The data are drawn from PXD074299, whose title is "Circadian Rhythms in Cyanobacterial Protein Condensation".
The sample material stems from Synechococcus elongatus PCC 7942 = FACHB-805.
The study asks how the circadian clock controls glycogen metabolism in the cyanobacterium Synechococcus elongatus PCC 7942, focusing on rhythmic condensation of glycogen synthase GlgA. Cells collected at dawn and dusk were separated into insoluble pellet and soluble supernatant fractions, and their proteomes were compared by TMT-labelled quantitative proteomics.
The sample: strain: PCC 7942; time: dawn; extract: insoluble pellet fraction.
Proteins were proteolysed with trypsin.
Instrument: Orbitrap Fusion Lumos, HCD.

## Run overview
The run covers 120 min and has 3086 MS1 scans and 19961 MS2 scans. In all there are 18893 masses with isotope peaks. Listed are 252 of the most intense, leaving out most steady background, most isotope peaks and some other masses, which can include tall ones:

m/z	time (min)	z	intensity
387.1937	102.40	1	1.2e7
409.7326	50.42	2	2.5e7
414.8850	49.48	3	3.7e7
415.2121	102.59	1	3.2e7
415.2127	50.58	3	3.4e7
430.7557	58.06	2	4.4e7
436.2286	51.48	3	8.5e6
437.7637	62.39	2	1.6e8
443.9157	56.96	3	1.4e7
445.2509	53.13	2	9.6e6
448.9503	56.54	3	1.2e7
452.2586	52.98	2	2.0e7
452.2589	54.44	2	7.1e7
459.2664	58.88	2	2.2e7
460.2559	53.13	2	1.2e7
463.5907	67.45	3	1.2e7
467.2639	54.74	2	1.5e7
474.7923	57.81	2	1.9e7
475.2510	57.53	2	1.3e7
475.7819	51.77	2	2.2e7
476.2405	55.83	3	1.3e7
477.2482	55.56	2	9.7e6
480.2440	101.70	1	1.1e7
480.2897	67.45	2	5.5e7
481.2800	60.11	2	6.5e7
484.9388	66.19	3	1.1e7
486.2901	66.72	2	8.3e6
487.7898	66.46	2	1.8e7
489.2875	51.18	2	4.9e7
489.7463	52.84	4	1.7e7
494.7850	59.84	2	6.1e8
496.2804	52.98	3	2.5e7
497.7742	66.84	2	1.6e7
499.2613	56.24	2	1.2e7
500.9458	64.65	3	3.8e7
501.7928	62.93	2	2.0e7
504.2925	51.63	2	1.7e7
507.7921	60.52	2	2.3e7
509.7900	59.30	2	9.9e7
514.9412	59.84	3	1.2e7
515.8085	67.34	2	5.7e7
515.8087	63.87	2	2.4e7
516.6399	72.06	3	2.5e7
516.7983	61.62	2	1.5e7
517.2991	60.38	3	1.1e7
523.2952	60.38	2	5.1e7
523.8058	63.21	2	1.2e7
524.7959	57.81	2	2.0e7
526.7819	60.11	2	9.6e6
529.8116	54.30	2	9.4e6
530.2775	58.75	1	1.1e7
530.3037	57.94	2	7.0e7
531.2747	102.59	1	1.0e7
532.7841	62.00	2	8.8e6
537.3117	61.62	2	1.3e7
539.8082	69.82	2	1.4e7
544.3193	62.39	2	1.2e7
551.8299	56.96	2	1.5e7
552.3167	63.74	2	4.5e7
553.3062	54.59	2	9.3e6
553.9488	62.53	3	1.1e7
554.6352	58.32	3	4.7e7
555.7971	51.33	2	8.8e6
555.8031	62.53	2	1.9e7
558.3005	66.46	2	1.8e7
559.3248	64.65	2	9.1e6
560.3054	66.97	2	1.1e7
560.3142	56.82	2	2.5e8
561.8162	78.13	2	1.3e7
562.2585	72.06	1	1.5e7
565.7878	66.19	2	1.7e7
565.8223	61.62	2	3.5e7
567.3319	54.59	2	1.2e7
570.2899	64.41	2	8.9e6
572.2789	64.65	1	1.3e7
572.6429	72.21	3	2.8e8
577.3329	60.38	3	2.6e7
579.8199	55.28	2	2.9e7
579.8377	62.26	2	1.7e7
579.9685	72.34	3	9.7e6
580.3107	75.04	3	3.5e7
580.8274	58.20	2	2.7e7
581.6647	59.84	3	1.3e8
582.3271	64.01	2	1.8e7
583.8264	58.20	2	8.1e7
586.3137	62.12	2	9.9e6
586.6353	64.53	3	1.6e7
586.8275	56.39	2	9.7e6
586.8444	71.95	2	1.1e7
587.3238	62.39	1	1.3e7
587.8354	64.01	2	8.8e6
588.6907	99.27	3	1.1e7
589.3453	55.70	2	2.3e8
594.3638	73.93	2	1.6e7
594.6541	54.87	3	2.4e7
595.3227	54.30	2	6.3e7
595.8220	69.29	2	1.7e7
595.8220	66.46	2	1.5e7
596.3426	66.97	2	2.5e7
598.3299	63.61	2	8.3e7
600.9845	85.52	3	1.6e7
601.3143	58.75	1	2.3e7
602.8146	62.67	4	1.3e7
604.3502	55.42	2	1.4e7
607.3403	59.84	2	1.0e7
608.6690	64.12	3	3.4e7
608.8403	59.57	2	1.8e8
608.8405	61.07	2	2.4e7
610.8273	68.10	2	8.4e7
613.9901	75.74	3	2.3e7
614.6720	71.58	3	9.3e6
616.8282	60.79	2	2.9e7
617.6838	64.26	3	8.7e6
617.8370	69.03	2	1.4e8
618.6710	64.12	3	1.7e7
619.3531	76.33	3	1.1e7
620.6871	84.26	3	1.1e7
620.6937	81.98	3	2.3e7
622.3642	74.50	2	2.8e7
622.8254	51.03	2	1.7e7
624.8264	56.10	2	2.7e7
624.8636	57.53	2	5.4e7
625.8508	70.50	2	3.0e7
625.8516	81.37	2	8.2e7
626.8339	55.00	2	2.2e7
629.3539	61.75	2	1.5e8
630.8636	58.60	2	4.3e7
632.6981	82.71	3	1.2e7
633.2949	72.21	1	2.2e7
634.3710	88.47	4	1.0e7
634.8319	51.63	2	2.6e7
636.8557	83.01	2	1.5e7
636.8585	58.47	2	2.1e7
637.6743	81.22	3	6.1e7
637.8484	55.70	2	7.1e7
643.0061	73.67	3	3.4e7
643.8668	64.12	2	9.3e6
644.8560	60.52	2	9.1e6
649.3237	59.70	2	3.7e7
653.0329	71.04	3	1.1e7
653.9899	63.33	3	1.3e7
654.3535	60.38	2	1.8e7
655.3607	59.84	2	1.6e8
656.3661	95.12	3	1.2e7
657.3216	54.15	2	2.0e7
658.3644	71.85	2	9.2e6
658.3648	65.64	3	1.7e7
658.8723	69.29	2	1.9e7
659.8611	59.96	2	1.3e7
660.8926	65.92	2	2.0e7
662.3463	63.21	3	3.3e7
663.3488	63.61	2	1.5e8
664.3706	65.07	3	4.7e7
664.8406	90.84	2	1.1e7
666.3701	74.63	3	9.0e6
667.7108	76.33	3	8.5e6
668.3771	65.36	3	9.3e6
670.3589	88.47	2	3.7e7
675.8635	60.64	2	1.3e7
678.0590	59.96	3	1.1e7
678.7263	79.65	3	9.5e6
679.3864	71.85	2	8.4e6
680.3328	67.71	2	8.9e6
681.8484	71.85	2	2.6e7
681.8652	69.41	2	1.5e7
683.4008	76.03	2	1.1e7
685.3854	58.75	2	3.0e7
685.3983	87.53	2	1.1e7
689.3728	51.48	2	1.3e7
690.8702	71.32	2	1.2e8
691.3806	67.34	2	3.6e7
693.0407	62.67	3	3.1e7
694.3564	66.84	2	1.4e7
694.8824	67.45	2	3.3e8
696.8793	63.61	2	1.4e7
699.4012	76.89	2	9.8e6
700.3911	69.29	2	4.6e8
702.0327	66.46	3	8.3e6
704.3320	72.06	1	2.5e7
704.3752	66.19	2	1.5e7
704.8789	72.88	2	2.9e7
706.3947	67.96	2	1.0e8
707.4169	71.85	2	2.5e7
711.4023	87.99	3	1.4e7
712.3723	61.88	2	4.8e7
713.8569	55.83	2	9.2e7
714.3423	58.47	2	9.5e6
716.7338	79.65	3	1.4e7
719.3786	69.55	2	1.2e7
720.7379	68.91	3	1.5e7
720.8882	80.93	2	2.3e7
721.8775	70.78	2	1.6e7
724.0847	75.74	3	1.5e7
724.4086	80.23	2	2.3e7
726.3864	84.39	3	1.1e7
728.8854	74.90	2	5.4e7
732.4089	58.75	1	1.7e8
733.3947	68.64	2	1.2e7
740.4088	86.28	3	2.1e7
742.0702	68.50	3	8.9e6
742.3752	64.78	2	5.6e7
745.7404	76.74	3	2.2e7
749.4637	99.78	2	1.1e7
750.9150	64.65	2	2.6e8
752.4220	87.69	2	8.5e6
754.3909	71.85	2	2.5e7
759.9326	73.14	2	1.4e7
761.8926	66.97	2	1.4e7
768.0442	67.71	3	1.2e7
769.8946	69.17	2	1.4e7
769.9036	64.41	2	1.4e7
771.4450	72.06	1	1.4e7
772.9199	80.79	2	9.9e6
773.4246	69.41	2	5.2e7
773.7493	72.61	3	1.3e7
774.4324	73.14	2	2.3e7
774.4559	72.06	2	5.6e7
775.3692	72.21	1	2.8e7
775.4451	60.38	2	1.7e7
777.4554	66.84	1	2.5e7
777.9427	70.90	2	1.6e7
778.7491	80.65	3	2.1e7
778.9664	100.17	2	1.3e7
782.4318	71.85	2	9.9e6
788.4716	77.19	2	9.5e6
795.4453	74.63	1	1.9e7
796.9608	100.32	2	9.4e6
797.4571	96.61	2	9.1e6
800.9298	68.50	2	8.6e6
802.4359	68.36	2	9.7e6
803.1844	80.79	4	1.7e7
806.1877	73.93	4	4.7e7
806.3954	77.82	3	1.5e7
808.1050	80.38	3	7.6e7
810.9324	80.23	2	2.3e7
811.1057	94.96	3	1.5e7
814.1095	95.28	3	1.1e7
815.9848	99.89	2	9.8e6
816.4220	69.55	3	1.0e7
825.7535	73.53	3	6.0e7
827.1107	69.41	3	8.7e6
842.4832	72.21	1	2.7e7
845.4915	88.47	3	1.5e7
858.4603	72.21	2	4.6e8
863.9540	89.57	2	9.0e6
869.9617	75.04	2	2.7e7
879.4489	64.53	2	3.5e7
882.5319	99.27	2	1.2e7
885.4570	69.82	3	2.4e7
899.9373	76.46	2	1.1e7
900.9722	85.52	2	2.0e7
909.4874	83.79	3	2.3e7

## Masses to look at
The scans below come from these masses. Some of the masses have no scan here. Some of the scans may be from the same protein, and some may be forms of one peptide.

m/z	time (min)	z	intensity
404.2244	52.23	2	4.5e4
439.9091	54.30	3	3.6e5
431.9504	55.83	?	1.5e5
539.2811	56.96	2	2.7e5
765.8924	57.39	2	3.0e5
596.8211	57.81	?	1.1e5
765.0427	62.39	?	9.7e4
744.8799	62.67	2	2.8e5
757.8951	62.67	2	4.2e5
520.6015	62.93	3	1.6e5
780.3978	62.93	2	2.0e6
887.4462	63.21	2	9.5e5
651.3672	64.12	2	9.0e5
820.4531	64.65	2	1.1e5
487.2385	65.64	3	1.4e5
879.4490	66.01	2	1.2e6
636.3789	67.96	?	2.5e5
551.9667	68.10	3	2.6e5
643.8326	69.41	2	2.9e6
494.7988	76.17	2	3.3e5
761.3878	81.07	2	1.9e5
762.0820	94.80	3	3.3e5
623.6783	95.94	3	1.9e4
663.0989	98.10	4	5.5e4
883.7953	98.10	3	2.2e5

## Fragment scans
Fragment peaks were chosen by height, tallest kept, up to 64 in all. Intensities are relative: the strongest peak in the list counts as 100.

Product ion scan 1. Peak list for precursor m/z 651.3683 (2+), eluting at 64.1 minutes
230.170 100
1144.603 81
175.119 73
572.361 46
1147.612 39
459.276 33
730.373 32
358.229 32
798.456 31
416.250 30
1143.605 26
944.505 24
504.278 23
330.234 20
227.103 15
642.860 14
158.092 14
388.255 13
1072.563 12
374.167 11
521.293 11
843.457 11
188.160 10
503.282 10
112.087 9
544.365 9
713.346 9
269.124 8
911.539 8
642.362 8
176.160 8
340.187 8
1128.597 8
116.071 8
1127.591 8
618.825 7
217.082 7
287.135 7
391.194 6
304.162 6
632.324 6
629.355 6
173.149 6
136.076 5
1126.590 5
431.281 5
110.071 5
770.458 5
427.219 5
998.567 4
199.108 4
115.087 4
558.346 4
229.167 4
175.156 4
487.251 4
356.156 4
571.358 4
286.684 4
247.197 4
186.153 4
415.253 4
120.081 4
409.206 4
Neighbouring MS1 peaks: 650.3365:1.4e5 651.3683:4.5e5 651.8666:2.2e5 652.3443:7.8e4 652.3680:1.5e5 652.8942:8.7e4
Match: (tmt)-QTLPELSER (almost certain)
Annotated peaks: R-17 immonium 112.09; y1-17 158.09; y1 175.12; internal PE-28 199.11; internal SE 217.08; internal PE 227.10; intact tag 230.17; y2-17 287.14; y2 304.16; a1 330.23; internal LPE 340.19; b1 358.23; y3-17 374.17; y3 391.19; internal PELS 427.22; a2 431.28; b2 459.28; y4-17 487.25; y4 504.28; a3 544.37; b3 572.36; precursor-18(2+) 642.36; precursor-17(2+) 642.86; y6-17 713.35; y6 730.37; a5 770.46; b5 798.46; y7 843.46; b6 911.54; y8 944.51; b7 998.57

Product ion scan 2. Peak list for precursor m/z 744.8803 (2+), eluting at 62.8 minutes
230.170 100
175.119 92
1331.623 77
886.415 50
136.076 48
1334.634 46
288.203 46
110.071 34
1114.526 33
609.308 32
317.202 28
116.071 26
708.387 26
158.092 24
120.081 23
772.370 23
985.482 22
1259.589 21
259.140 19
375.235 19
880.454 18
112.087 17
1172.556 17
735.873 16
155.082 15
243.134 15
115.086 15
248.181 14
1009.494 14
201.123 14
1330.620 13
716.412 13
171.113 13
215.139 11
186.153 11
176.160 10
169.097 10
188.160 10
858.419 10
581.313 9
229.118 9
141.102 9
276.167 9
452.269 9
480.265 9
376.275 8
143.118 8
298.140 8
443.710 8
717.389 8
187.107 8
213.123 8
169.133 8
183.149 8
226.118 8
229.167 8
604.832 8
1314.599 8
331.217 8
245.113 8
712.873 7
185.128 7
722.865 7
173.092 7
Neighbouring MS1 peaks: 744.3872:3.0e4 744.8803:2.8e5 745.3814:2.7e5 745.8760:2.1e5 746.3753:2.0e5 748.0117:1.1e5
Match: (tmt)-SYEYNVEVTR (almost certain)
Annotated peaks: R-17 immonium 112.09; Y immonium 136.08; y1-17 158.09; y1 175.12; internal VT 201.12; internal VE 229.12; intact tag 230.17; y2-17 259.14; y2 276.17; b1 317.20; y3 375.24; a2 452.27; b2 480.27; a3 581.31; b3 609.31; y6 717.39; precursor-18(2+) 735.87; b4 772.37; a5 858.42; y7 880.45; b5 886.42; b6 985.48; y8 1009.49; b7 1114.53; y9 1172.56

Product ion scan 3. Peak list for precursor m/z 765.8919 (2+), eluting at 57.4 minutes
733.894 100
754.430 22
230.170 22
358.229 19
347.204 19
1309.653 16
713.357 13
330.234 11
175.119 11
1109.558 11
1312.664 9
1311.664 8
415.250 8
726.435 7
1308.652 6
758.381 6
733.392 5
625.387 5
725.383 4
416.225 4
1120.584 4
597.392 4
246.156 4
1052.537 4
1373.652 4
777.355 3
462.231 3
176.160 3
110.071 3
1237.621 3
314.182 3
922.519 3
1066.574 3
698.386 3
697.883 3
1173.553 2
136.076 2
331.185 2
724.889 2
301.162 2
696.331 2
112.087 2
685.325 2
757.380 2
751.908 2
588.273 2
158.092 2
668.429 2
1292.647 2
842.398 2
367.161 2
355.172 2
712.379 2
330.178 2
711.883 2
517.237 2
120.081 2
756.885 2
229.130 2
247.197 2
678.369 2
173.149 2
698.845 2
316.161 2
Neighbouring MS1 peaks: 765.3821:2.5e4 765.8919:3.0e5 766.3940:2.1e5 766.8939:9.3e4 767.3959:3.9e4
Match: (tmt)-QGPLEPAM(ox)DTAR (almost certain)
Annotated peaks: R-17 immonium 112.09; y1-17 158.09; y1 175.12; y2-17 229.13; intact tag 230.17; y2 246.16; y3-17 330.18; a1 330.23; y3 347.20; b1 358.23; b2 415.25; y4 462.23; a4 597.39; b4 625.39; y7-64 713.36; a5 726.44; precursor-64(2+) 733.89; b5 754.43; precursor-18(2+) 756.89; precursor-17(2+) 757.38; y7 777.36; y8-64 842.40; b7 922.52; b8-17 1052.54; y11-64 1109.56; b9-64 1120.58; y11 1173.55

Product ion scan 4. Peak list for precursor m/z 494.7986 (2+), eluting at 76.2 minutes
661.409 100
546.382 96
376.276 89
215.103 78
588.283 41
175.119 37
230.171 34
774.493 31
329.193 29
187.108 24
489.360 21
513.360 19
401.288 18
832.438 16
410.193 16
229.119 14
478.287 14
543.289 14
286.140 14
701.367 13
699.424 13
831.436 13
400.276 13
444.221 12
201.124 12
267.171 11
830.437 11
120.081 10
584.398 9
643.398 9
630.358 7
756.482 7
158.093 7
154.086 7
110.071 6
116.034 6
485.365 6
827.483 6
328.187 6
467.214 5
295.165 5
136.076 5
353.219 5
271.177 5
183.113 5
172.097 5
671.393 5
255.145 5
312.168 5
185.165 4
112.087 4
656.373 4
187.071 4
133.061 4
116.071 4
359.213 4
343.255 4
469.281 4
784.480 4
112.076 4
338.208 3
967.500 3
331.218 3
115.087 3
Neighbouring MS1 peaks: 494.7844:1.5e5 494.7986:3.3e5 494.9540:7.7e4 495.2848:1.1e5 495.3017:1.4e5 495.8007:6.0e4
Match: unassigned

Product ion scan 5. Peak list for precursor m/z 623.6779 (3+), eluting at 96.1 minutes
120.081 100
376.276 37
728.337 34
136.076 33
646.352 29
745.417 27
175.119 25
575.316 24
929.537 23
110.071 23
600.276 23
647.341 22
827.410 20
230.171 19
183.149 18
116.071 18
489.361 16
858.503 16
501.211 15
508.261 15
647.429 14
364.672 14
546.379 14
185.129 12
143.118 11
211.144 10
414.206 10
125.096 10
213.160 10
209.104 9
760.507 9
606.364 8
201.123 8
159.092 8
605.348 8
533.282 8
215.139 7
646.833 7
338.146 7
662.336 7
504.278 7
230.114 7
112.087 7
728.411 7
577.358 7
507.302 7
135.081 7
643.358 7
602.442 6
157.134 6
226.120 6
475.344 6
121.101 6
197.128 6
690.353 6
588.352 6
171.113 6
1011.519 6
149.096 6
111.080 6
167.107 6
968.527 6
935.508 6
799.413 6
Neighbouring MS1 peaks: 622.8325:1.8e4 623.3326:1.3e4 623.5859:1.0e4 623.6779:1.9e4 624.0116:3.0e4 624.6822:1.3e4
Match: HAEYVQVLALVAASLER (almost certain)
Annotated peaks: H immonium 110.07; R-17 immonium 112.09; Y immonium 136.08; y1 175.12; b2 209.10; internal AAS 230.11; b3 338.15; b6(2+) 364.67; b7(2+) 414.21; b4 501.21; y4 504.28; y5 575.32; b5 600.28; y6 646.35; b6 728.34; y7 745.42; a7 799.41; b7 827.41; y8 858.50; y9 929.54; b9 1011.52

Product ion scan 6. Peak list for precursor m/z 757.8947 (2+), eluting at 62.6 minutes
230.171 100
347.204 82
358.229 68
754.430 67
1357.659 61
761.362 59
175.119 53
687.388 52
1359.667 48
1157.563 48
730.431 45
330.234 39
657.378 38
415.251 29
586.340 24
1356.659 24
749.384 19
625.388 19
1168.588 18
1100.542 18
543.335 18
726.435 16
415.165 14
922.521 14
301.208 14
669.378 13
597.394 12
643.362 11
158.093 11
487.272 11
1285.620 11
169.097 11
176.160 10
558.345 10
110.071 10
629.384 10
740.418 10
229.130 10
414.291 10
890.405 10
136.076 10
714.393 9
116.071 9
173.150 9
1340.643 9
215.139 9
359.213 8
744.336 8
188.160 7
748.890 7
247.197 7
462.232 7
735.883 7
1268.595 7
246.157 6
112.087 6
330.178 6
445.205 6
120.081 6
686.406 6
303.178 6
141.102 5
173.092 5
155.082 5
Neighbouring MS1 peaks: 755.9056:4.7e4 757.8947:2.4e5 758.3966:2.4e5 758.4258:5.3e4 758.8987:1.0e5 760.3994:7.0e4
Against scan 3, the neutral mass is about 15.99 Da lighter. Shared peaks include that scan's b2, b4, b5, b7, y1, y2, y3 and y4. Moved by the same mass: that scan's y7 to 761.36, y11 to 1157.56.
Match: (tmt)-QGPLEPAMDTAR (almost certain)
Annotated peaks: R-17 immonium 112.09; internal PA-28 141.10; internal GP 155.08; y1-17 158.09; internal PA 169.10; internal TA 173.09; y1 175.12; y2-17 229.13; intact tag 230.17; y2 246.16; y3-17 330.18; a1 330.23; y3 347.20; b1 358.23; internal PAMD 415.17; b2 415.25; y4-17 445.21; y4 462.23; a4 597.39; b4 625.39; a5 726.44; y7-17 744.34; precursor-18(2+) 748.89; precursor-17(2+) 749.38; b5 754.43; y7 761.36; y8 890.41; b7 922.52; y10 1100.54; y11 1157.56; b9 1168.59

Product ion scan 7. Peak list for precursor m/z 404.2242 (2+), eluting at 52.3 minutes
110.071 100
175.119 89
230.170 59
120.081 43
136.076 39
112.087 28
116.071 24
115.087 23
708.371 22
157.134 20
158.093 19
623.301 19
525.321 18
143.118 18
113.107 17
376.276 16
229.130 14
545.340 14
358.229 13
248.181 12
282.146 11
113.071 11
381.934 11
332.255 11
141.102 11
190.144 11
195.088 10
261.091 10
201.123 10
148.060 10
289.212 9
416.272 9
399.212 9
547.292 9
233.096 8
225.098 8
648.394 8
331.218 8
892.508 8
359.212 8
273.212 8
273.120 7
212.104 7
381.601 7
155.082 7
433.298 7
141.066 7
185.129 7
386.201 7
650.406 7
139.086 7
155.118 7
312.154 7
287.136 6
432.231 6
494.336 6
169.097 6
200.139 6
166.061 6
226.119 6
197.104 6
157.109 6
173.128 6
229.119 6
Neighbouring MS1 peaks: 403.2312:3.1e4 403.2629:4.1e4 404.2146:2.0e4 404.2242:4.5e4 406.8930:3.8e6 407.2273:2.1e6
Match: unidentified

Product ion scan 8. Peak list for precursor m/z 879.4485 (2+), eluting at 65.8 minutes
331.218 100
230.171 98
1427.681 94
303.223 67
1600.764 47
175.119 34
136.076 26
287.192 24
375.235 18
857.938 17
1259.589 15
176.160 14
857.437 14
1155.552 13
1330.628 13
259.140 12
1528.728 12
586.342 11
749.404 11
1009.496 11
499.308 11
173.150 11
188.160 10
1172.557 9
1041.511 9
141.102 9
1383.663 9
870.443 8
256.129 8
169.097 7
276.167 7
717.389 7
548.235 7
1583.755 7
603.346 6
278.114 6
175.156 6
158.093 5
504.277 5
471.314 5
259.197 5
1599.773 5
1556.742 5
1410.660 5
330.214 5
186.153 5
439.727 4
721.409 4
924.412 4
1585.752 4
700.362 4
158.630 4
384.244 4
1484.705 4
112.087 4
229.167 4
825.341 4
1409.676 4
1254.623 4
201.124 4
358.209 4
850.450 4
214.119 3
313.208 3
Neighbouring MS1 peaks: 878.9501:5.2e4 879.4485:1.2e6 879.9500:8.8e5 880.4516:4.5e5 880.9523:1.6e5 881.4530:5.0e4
Relative to scan 2, this peptide measures about 269.14 Da heavier. The peaks in common include that scan's y1, y2, y3, y6, y8 and y9. Shifted by that mass: scan 2's b1 to 586.34 (b4 here), b2 to 749.40 (b5 here), b4 to 1041.51 (b7 here), b5 to 1155.55 (b8 here), b6 to 1254.62 (b9 here).
Match: (tmt)-TPASYEYNVEVTR (almost certain)
Annotated peaks: R-17 immonium 112.09; Y immonium 136.08; internal PA-28 141.10; y1-17 158.09; internal PA 169.10; y1 175.12; internal VT 201.12; internal NV 214.12; intact tag 230.17; internal PAS 256.13; y2-17 259.14; y2 276.17; internal YN 278.11; a1 303.22; b1 331.22; y3-17 358.21; y3 375.24; a3 471.31; b3 499.31; y4 504.28; internal PASYE 548.24; b4 586.34; y5 603.35; y6-17 700.36; y6 717.39; a5 721.41; b5 749.40; precursor-18(2+) 870.44; y8 1009.50; b7 1041.51; b8 1155.55; y9 1172.56; b9 1254.62; y10 1259.59; y11 1330.63; b10 1383.66; y12-18 1409.68; y12-17 1410.66; y12 1427.68

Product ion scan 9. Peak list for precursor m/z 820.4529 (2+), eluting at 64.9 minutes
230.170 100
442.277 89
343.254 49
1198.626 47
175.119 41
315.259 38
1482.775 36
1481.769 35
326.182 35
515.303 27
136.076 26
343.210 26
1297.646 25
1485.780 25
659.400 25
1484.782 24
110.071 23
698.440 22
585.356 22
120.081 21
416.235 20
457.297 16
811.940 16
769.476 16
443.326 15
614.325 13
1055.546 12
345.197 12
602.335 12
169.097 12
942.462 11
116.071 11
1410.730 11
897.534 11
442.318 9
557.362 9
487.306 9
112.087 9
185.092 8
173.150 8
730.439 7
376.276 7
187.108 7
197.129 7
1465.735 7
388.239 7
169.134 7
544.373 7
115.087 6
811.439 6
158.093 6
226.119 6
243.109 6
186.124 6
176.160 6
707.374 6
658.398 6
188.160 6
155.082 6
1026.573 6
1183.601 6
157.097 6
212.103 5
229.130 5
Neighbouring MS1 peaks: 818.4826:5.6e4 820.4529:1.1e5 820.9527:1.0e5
Match: (tmt)-INQLAQEGDVPAR (almost certain)
Annotated peaks: R-17 immonium 112.09; y1-17 158.09; internal PA 169.10; internal VP-28 169.13; y1 175.12; internal VP 197.13; y2-17 229.13; intact tag 230.17; internal NQ 243.11; a1 315.26; y3-17 326.18; y3 343.21; b1 343.25; y4 442.28; b2 457.30; a3 557.36; b3 585.36; y6 614.33; b4 698.44; b5 769.48; precursor-18(2+) 811.44; precursor-17(2+) 811.94; b6 897.53; y9 942.46; b7 1026.57; y10 1055.55; y11 1183.60; b9 1198.63

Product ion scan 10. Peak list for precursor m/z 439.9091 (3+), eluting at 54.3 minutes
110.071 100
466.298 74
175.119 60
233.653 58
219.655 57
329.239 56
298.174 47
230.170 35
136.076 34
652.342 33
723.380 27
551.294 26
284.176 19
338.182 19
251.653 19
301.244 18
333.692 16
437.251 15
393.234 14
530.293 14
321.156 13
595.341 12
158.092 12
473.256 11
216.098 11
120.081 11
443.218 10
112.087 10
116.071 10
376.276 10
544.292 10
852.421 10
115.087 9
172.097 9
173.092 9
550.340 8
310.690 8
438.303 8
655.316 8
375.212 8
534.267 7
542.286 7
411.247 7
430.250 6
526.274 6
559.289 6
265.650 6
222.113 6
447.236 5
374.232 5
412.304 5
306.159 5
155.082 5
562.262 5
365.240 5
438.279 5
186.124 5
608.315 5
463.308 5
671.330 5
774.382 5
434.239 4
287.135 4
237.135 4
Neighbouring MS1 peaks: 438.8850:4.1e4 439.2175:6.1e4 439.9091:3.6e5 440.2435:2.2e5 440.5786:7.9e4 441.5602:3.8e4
Match: (tmt)-VHEATNVYR (almost certain)
Annotated peaks: H immonium 110.07; R-17 immonium 112.09; Y immonium 136.08; internal AT-18 155.08; y1-17 158.09; internal AT 173.09; y1 175.12; internal TN 216.10; intact tag 230.17; b2(2+) 233.65; internal ATN 287.14; b3(2+) 298.17; a1 301.24; y2-17 321.16; b1 329.24; b4(2+) 333.69; y2 338.18; b5-18(2+) 375.21; y3 437.25; a2 438.30; b2 466.30; y4-17 534.27; y4 551.29; b3 595.34; y5 652.34; y6 723.38; y7 852.42

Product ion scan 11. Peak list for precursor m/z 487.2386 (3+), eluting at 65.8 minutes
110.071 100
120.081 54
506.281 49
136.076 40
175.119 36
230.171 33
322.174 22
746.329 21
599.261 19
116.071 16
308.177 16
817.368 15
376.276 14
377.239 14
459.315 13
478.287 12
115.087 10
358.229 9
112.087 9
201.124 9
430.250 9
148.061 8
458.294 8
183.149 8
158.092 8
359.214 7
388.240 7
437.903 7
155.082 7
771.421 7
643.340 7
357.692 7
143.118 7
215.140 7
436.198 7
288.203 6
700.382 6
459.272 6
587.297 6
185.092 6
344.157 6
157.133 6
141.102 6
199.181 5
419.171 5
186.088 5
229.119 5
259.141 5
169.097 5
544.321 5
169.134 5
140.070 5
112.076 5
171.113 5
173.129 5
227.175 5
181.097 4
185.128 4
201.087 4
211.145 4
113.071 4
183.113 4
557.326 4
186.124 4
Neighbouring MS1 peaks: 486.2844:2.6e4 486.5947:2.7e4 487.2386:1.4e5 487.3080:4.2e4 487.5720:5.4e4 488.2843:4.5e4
Match: (tmt)-FEHAFYC(cam)TR (almost certain)
Annotated peaks: H immonium 110.07; R-17 immonium 112.09; F immonium 120.08; Y immonium 136.08; y1-17 158.09; y1 175.12; intact tag 230.17; y2-17 259.14; b3(2+) 322.17; b4(2+) 357.69; b1 377.24; y3-17 419.17; y3 436.20; a2 478.29; b2 506.28; y4 599.26; b3 643.34; y5 746.33; y6 817.37

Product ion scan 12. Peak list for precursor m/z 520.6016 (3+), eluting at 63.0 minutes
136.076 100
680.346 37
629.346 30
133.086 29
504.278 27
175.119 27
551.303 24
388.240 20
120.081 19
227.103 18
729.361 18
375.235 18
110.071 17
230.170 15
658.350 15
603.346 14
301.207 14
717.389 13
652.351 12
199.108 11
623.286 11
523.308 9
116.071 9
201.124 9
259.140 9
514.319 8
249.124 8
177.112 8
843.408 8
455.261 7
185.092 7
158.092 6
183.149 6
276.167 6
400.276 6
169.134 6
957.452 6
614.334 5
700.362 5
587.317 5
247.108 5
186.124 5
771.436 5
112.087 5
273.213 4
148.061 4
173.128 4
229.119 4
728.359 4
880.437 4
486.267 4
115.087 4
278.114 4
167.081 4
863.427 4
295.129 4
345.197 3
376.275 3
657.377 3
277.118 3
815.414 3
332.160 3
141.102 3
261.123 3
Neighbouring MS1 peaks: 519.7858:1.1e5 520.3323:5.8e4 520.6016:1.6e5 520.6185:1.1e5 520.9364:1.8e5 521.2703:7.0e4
Against scan 2, the neutral mass is about 71.04 Da heavier. Recurring here: scan 2's y1, y2, y3 and y6. Moved by the same mass: scan 2's b1 to 388.24 (b2 here), b2 to 551.30 (b3 here), b3 to 680.35 (b4 here), b4 to 843.41 (b5 here), b5 to 957.45 (b6 here).
Match: (tmt)-ASYEYNVEVTR (almost certain)
Annotated peaks: R-17 immonium 112.09; Y immonium 136.08; y1-17 158.09; internal VT-28 173.13; y1 175.12; internal VT 201.12; internal VE 229.12; intact tag 230.17; y2-17 259.14; a1 273.21; y2 276.17; internal YN 278.11; b1 301.21; y3 375.24; b2 388.24; y4-18 486.27; y4 504.28; a3 523.31; b3 551.30; y5 603.35; a4 652.35; b4 680.35; y6-17 700.36; y6 717.39; a5 815.41; b5 843.41; y7-17 863.43; b6 957.45

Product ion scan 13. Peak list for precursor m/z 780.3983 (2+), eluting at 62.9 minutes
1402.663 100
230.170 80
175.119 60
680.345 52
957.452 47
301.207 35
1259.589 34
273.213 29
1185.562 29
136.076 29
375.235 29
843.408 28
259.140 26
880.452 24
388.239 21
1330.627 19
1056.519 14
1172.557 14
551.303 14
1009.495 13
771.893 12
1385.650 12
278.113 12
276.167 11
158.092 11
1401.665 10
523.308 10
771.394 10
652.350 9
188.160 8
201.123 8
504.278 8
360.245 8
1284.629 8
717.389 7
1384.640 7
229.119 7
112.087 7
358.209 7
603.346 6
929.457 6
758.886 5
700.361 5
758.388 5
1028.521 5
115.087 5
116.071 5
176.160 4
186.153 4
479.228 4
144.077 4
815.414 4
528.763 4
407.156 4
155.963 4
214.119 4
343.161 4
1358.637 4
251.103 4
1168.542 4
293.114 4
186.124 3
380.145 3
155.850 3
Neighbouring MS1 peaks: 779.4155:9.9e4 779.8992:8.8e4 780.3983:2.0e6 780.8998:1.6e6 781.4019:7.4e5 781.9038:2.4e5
Same neutral mass as scan 12, in a different charge state and at about the same time. Shared peaks include scan 12's b5, b6, y1, y2, y3, y4, y5 and y6.
Match: (tmt)-ASYEYNVEVTR (almost certain)
Annotated peaks: R-17 immonium 112.09; Y immonium 136.08; y1-17 158.09; y1 175.12; internal NV-28 186.12; internal VT 201.12; internal NV 214.12; internal VE 229.12; intact tag 230.17; internal SY 251.10; y2-17 259.14; a1 273.21; y2 276.17; internal YN 278.11; internal YE 293.11; b1 301.21; internal NVE 343.16; y3-17 358.21; a2 360.25; y3 375.24; internal SYE 380.15; b2 388.24; internal EYN 407.16; y4 504.28; a3 523.31; b3 551.30; y5 603.35; a4 652.35; b4 680.35; y6-17 700.36; y6 717.39; precursor-18(2+) 771.39; precursor-17(2+) 771.89; a5 815.41; b5 843.41; y7 880.45; a6 929.46; b6 957.45; y8 1009.50; a7 1028.52; b7 1056.52; b8-17 1168.54; y9 1172.56; b8 1185.56; y10 1259.59; b9 1284.63

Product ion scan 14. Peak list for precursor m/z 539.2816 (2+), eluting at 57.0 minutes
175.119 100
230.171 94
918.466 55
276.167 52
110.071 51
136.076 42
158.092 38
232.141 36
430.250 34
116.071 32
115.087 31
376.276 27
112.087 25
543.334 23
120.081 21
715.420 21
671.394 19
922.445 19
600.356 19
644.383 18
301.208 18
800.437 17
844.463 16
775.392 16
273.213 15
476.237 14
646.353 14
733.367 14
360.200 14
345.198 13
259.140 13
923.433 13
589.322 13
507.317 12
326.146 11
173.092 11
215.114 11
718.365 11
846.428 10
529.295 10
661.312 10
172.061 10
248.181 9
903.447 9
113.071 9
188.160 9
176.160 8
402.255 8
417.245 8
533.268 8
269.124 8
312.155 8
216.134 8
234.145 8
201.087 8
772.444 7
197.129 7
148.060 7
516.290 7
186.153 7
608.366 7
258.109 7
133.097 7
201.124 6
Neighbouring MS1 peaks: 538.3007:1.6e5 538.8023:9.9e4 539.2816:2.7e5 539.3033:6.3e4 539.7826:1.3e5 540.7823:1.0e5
Match: (tmt)-DMIEGQR (highly likely)
Annotated peaks: R-17 immonium 112.09; y1-17 158.09; y1 175.12; intact tag 230.17; b1 345.20; y3 360.20; b2 476.24; b3 589.32; b4 718.37; y6 733.37; b5 775.39; b6 903.45

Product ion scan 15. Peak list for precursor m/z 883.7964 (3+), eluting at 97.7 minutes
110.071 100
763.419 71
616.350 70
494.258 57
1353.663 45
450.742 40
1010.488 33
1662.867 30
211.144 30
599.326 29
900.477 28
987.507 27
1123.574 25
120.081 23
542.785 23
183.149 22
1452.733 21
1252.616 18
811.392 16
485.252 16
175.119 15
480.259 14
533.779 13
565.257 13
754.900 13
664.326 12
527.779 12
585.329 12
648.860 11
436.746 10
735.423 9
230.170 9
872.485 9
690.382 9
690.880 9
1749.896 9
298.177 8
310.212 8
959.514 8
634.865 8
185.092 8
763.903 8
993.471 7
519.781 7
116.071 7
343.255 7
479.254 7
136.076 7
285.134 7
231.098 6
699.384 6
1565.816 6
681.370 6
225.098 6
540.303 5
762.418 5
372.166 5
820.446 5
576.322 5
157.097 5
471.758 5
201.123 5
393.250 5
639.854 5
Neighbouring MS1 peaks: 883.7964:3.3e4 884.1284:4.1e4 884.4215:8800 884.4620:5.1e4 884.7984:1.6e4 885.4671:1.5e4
Match: (tmt)-LSADFHSPLVTELQAFVSSSER (almost certain)
Annotated peaks: H immonium 110.07; F immonium 120.08; internal SP-28 157.10; y1 175.12; internal PL-28 183.15; internal SP 185.09; internal VT 201.12; internal PL 211.14; internal HS 225.10; intact tag 230.17; internal TE 231.10; internal FH 285.13; internal SPL 298.18; internal PLV 310.21; b1 343.26; internal FHS 372.17; b6(2+) 450.74; b7-18(2+) 485.25; b7(2+) 494.26; b8-18(2+) 533.78; internal PLVTE 540.30; b8(2+) 542.79; y5 565.26; b9(2+) 599.33; b4 616.35; b10-18(2+) 639.85; b10(2+) 648.86; y6 664.33; b11-18(2+) 690.38; b11-18(2+) iso1 690.88; b11(2+) 699.38; a5 735.42; b12-18(2+) 754.90; b5 763.42; b12(2+) 763.90; y7 811.39; b13(2+) 820.45; a6 872.49; b6 900.48; a7 959.51; b7 987.51; y9-17 993.47; y9 1010.49; y10 1123.57; y11 1252.62; y12 1353.66; y13 1452.73; y14 1565.82; y15 1662.87; y16 1749.90

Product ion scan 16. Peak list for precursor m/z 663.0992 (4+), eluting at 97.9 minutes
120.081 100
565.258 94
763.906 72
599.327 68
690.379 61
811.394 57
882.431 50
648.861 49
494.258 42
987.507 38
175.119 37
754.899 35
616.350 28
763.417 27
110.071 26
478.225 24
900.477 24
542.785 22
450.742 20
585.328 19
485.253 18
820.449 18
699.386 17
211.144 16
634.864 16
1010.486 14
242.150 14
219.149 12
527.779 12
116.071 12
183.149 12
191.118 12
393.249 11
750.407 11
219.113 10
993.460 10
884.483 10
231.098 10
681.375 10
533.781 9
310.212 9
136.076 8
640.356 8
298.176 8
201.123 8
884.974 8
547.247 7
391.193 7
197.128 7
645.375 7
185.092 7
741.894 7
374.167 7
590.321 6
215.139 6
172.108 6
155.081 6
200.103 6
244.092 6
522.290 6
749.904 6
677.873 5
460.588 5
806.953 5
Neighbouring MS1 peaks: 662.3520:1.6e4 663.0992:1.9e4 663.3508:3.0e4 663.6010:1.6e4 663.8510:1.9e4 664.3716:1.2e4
Same neutral mass as scan 15, in a different charge state and at about the same time. Shared peaks include scan 15's b10(2+), b11(2+), b12(2+), b13(2+), y1, y5, y7 and y9.
Match: (tmt)-LSADFHSPLVTELQAFVSSSER (almost certain)
Annotated peaks: H immonium 110.07; F immonium 120.08; internal QA-28 172.11; y1 175.12; internal PL-28 183.15; internal SP 185.09; internal AF-28 191.12; internal QA 200.10; internal VT 201.12; internal PL 211.14; internal AF 219.11; internal TE 231.10; internal LQ 242.15; internal SPL 298.18; internal PLV 310.21; y3-17 374.17; y3 391.19; b6(2+) 450.74; y4 478.23; b7-18(2+) 485.25; b7(2+) 494.26; b8-18(2+) 533.78; b8(2+) 542.79; y5-18 547.25; y5 565.26; b9-18(2+) 590.32; b9(2+) 599.33; b4 616.35; b10(2+) 648.86; b11-18(2+) 690.38; b11(2+) 699.39; b12-18(2+) 754.90; b5 763.42; b12(2+) 763.91; y7 811.39; b13(2+) 820.45; y8 882.43; b14(2+) 884.48; b14(2+) iso1 884.97; b6 900.48; b7 987.51; y9-17 993.46; y9 1010.49

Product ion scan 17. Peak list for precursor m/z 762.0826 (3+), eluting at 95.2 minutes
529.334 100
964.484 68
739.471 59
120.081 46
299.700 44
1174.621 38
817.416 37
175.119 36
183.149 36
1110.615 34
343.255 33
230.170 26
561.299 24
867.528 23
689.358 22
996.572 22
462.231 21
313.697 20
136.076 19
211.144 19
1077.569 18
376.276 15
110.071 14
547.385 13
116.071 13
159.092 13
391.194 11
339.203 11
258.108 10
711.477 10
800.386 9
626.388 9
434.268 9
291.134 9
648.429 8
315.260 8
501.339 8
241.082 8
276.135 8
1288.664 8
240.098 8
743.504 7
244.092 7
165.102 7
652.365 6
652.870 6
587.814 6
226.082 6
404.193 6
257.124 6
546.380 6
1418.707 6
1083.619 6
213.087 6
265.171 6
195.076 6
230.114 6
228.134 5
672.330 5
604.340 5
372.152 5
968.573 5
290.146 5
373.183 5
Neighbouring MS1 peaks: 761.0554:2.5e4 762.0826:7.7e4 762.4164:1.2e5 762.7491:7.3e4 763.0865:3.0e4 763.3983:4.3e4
Match: (tmt)-LWPLQENPLFQQVATDR (almost certain)
Annotated peaks: F immonium 120.08; W immonium 159.09; y1 175.12; internal PL-28 183.15; internal PL 211.14; internal EN-18 226.08; internal QV 228.13; internal QE-28 230.11; intact tag 230.17; internal QE-18 240.10; internal EN 244.09; internal QQ 257.12; internal QE 258.11; internal FQ 276.14; y2 290.15; a1 315.26; internal PLQ 339.20; b1 343.26; internal QEN 372.15; y3-18 373.18; y3 391.19; internal FQQ 404.19; y4 462.23; a2 501.34; b2 529.33; y5 561.30; y10(2+) 587.81; b3 626.39; y6-17 672.33; y6 689.36; a4 711.48; b4 739.47; y7-17 800.39; y7 817.42; b5 867.53; y8 964.48; a6 968.57; b6 996.57; y9 1077.57; b7 1110.62; y10 1174.62; y11 1288.66

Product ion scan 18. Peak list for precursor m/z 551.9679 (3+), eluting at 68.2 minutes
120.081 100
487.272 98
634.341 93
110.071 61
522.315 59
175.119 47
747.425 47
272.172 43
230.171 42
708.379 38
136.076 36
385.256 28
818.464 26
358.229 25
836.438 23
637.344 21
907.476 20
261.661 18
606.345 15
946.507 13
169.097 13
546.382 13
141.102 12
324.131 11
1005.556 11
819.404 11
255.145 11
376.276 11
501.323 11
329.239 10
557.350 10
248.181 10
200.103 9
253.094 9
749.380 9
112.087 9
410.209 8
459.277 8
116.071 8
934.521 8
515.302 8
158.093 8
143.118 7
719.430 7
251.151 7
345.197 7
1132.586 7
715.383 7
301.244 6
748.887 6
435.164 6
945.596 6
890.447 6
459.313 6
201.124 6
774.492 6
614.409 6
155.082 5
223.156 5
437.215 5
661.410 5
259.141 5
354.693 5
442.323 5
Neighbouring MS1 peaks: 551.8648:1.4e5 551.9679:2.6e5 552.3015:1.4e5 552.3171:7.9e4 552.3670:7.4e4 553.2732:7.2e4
Match: (tmt)-QEFLAQADHLPR (almost certain)
Annotated peaks: H immonium 110.07; R-17 immonium 112.09; F immonium 120.08; y1-17 158.09; y1 175.12; internal AQ 200.10; internal HL-28 223.16; intact tag 230.17; internal HL 251.15; internal DH 253.09; y2-17 255.15; y4(2+) 261.66; y2 272.17; internal ADH 324.13; y6(2+) 354.69; b1 358.23; y3 385.26; y7-17(2+) 410.21; internal ADHL 437.22; a2 459.28; b2 487.27; y4 522.32; a3 606.35; b3 634.34; y5 637.34; y6 708.38; a4 719.43; b4 747.43; b5 818.46; y7 836.44; y8-17 890.45; y8 907.48; b8 1132.59

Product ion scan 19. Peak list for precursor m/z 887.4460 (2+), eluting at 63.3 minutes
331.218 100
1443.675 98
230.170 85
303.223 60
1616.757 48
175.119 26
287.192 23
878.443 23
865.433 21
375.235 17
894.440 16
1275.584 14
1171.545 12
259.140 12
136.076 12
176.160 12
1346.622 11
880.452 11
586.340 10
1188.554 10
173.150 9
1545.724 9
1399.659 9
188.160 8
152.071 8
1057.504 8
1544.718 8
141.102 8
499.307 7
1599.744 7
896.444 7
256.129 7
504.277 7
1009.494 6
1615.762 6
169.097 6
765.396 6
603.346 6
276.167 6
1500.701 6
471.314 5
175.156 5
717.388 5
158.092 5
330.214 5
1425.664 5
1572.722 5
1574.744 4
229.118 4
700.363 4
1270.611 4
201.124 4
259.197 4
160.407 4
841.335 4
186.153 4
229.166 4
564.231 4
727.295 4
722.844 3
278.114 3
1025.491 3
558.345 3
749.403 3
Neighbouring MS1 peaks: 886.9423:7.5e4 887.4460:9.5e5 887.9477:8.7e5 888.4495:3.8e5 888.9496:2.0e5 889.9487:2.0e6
Match: none found

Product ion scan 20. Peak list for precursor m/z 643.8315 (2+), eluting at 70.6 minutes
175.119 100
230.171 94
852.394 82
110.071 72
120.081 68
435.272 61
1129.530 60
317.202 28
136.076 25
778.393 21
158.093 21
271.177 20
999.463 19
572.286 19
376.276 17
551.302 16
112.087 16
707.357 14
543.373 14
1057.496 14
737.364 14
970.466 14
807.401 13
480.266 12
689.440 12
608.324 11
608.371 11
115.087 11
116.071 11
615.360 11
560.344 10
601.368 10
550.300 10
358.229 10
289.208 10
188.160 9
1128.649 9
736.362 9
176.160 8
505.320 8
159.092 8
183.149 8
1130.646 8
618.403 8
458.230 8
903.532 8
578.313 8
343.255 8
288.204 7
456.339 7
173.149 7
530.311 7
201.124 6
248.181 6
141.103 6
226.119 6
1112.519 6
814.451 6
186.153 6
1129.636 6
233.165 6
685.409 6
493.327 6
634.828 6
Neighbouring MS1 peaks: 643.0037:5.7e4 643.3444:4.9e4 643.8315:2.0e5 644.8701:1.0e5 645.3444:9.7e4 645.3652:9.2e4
Match: (tmt)-SYAGEN(deam)FLR (almost certain)
Annotated peaks: R-17 immonium 112.09; F immonium 120.08; Y immonium 136.08; y1-17 158.09; y1 175.12; intact tag 230.17; y2-17 271.18; y2 288.20; a1 289.21; b1 317.20; y3 435.27; b2 480.27; y4 550.30; b3 551.30; b4 608.32; precursor-18(2+) 634.83; y6 736.36; b5 737.36; y7 807.40; b6 852.39; y8 970.47; b7 999.46

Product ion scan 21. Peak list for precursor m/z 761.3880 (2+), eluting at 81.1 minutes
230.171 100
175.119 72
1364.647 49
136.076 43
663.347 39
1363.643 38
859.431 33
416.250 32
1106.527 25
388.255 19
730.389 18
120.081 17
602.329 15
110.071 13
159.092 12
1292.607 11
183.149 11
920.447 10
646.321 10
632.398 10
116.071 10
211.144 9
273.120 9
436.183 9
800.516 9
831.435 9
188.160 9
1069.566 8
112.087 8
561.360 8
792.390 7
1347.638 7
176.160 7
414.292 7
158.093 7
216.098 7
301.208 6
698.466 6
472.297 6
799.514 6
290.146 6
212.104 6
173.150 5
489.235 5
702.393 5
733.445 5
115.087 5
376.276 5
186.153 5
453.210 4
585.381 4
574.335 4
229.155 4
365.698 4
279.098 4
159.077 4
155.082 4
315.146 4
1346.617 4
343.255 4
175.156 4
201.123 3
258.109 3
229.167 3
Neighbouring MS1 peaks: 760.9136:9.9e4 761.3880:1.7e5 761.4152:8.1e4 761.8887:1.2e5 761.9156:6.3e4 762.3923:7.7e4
Match: (tmt)-WWQEPLYDR (almost certain)
Annotated peaks: R-17 immonium 112.09; Y immonium 136.08; y1-17 158.09; W immonium 159.09; y1 175.12; internal PL-28 183.15; internal PL 211.14; intact tag 230.17; internal QE 258.11; y2-17 273.12; internal YD 279.10; y2 290.15; internal WQ 315.15; a1 388.26; b1 416.25; y3-17 436.18; y3 453.21; internal PLYD 489.24; a2 574.34; b2 602.33; y5-17 646.32; y5 663.35; a3 702.39; b3 730.39; y6 792.39; a4 831.44; b4 859.43; y7 920.45; b6 1069.57; y8 1106.53

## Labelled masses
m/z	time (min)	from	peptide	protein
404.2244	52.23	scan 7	unknown	-
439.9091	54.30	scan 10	(tmt)-VHEATNVYR	sat
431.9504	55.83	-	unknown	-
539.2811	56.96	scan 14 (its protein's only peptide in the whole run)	(tmt)-DMIEGQR	crtB (rests on one peptide)
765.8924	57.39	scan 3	(tmt)-QGPLEPAM(ox)DTAR	histidine kinase (Q31KV7)
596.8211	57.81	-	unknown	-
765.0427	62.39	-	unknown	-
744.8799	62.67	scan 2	(tmt)-SYEYNVEVTR	cbbA
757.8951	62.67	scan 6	(tmt)-QGPLEPAMDTAR	histidine kinase (Q31KV7)
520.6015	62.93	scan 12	(tmt)-ASYEYNVEVTR	cbbA
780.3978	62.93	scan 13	(tmt)-ASYEYNVEVTR	cbbA
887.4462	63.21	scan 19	unknown	-
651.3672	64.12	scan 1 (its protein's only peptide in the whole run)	(tmt)-QTLPELSER	Exopolyphosphatase (Q31LS4) (rests on one peptide)
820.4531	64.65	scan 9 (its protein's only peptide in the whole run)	(tmt)-INQLAQEGDVPAR	HlyC/CorC family transporter (Q31JZ4) (rests on one peptide)
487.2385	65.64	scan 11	(tmt)-FEHAFYC(cam)TR	sat
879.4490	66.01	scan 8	(tmt)-TPASYEYNVEVTR	cbbA
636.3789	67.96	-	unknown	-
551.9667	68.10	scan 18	(tmt)-QEFLAQADHLPR	sat
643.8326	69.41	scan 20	(tmt)-SYAGEN(deam)FLR	cbbA
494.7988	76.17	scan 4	unknown	-
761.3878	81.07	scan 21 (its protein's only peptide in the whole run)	(tmt)-WWQEPLYDR	Glycosyltransferase RgtA/B/C/D-like domain-containing protein (Q31Q28) (rests on one peptide)
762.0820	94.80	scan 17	(tmt)-LWPLQENPLFQQVATDR	histidine kinase (Q31KV7)
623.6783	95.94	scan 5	HAEYVQVLALVAASLER	Adenylosuccinate lyase (Q31RH2)
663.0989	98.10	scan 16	(tmt)-LSADFHSPLVTELQAFVSSSER	Acyl-[acyl-carrier-protein]--UDP-N-acetylglucosamine O-acyltransferase (Q31KL8)
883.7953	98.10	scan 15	(tmt)-LSADFHSPLVTELQAFVSSSER	Acyl-[acyl-carrier-protein]--UDP-N-acetylglucosamine O-acyltransferase (Q31KL8)

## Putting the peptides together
- Scans 2, 8, 12, 13 and 20: 4 peptides of Fructose-1,6-bisphosphate aldolase (cbbA, Q8VW88). These scans cover residues 55-63 and 114-126 of its 357 residues.
- Scans 3, 6 and 17: 2 peptides of histidine kinase (Synpcc7942_2282, Q31KV7). These scans cover residues 132-143 and 294-310 of its 637 residues.
- Scans 10, 11 and 18: 3 peptides of Sulfate adenylyltransferase (sat, Q31RJ2). These scans cover residues 26-37, 129-137 and 326-334 of its 395 residues.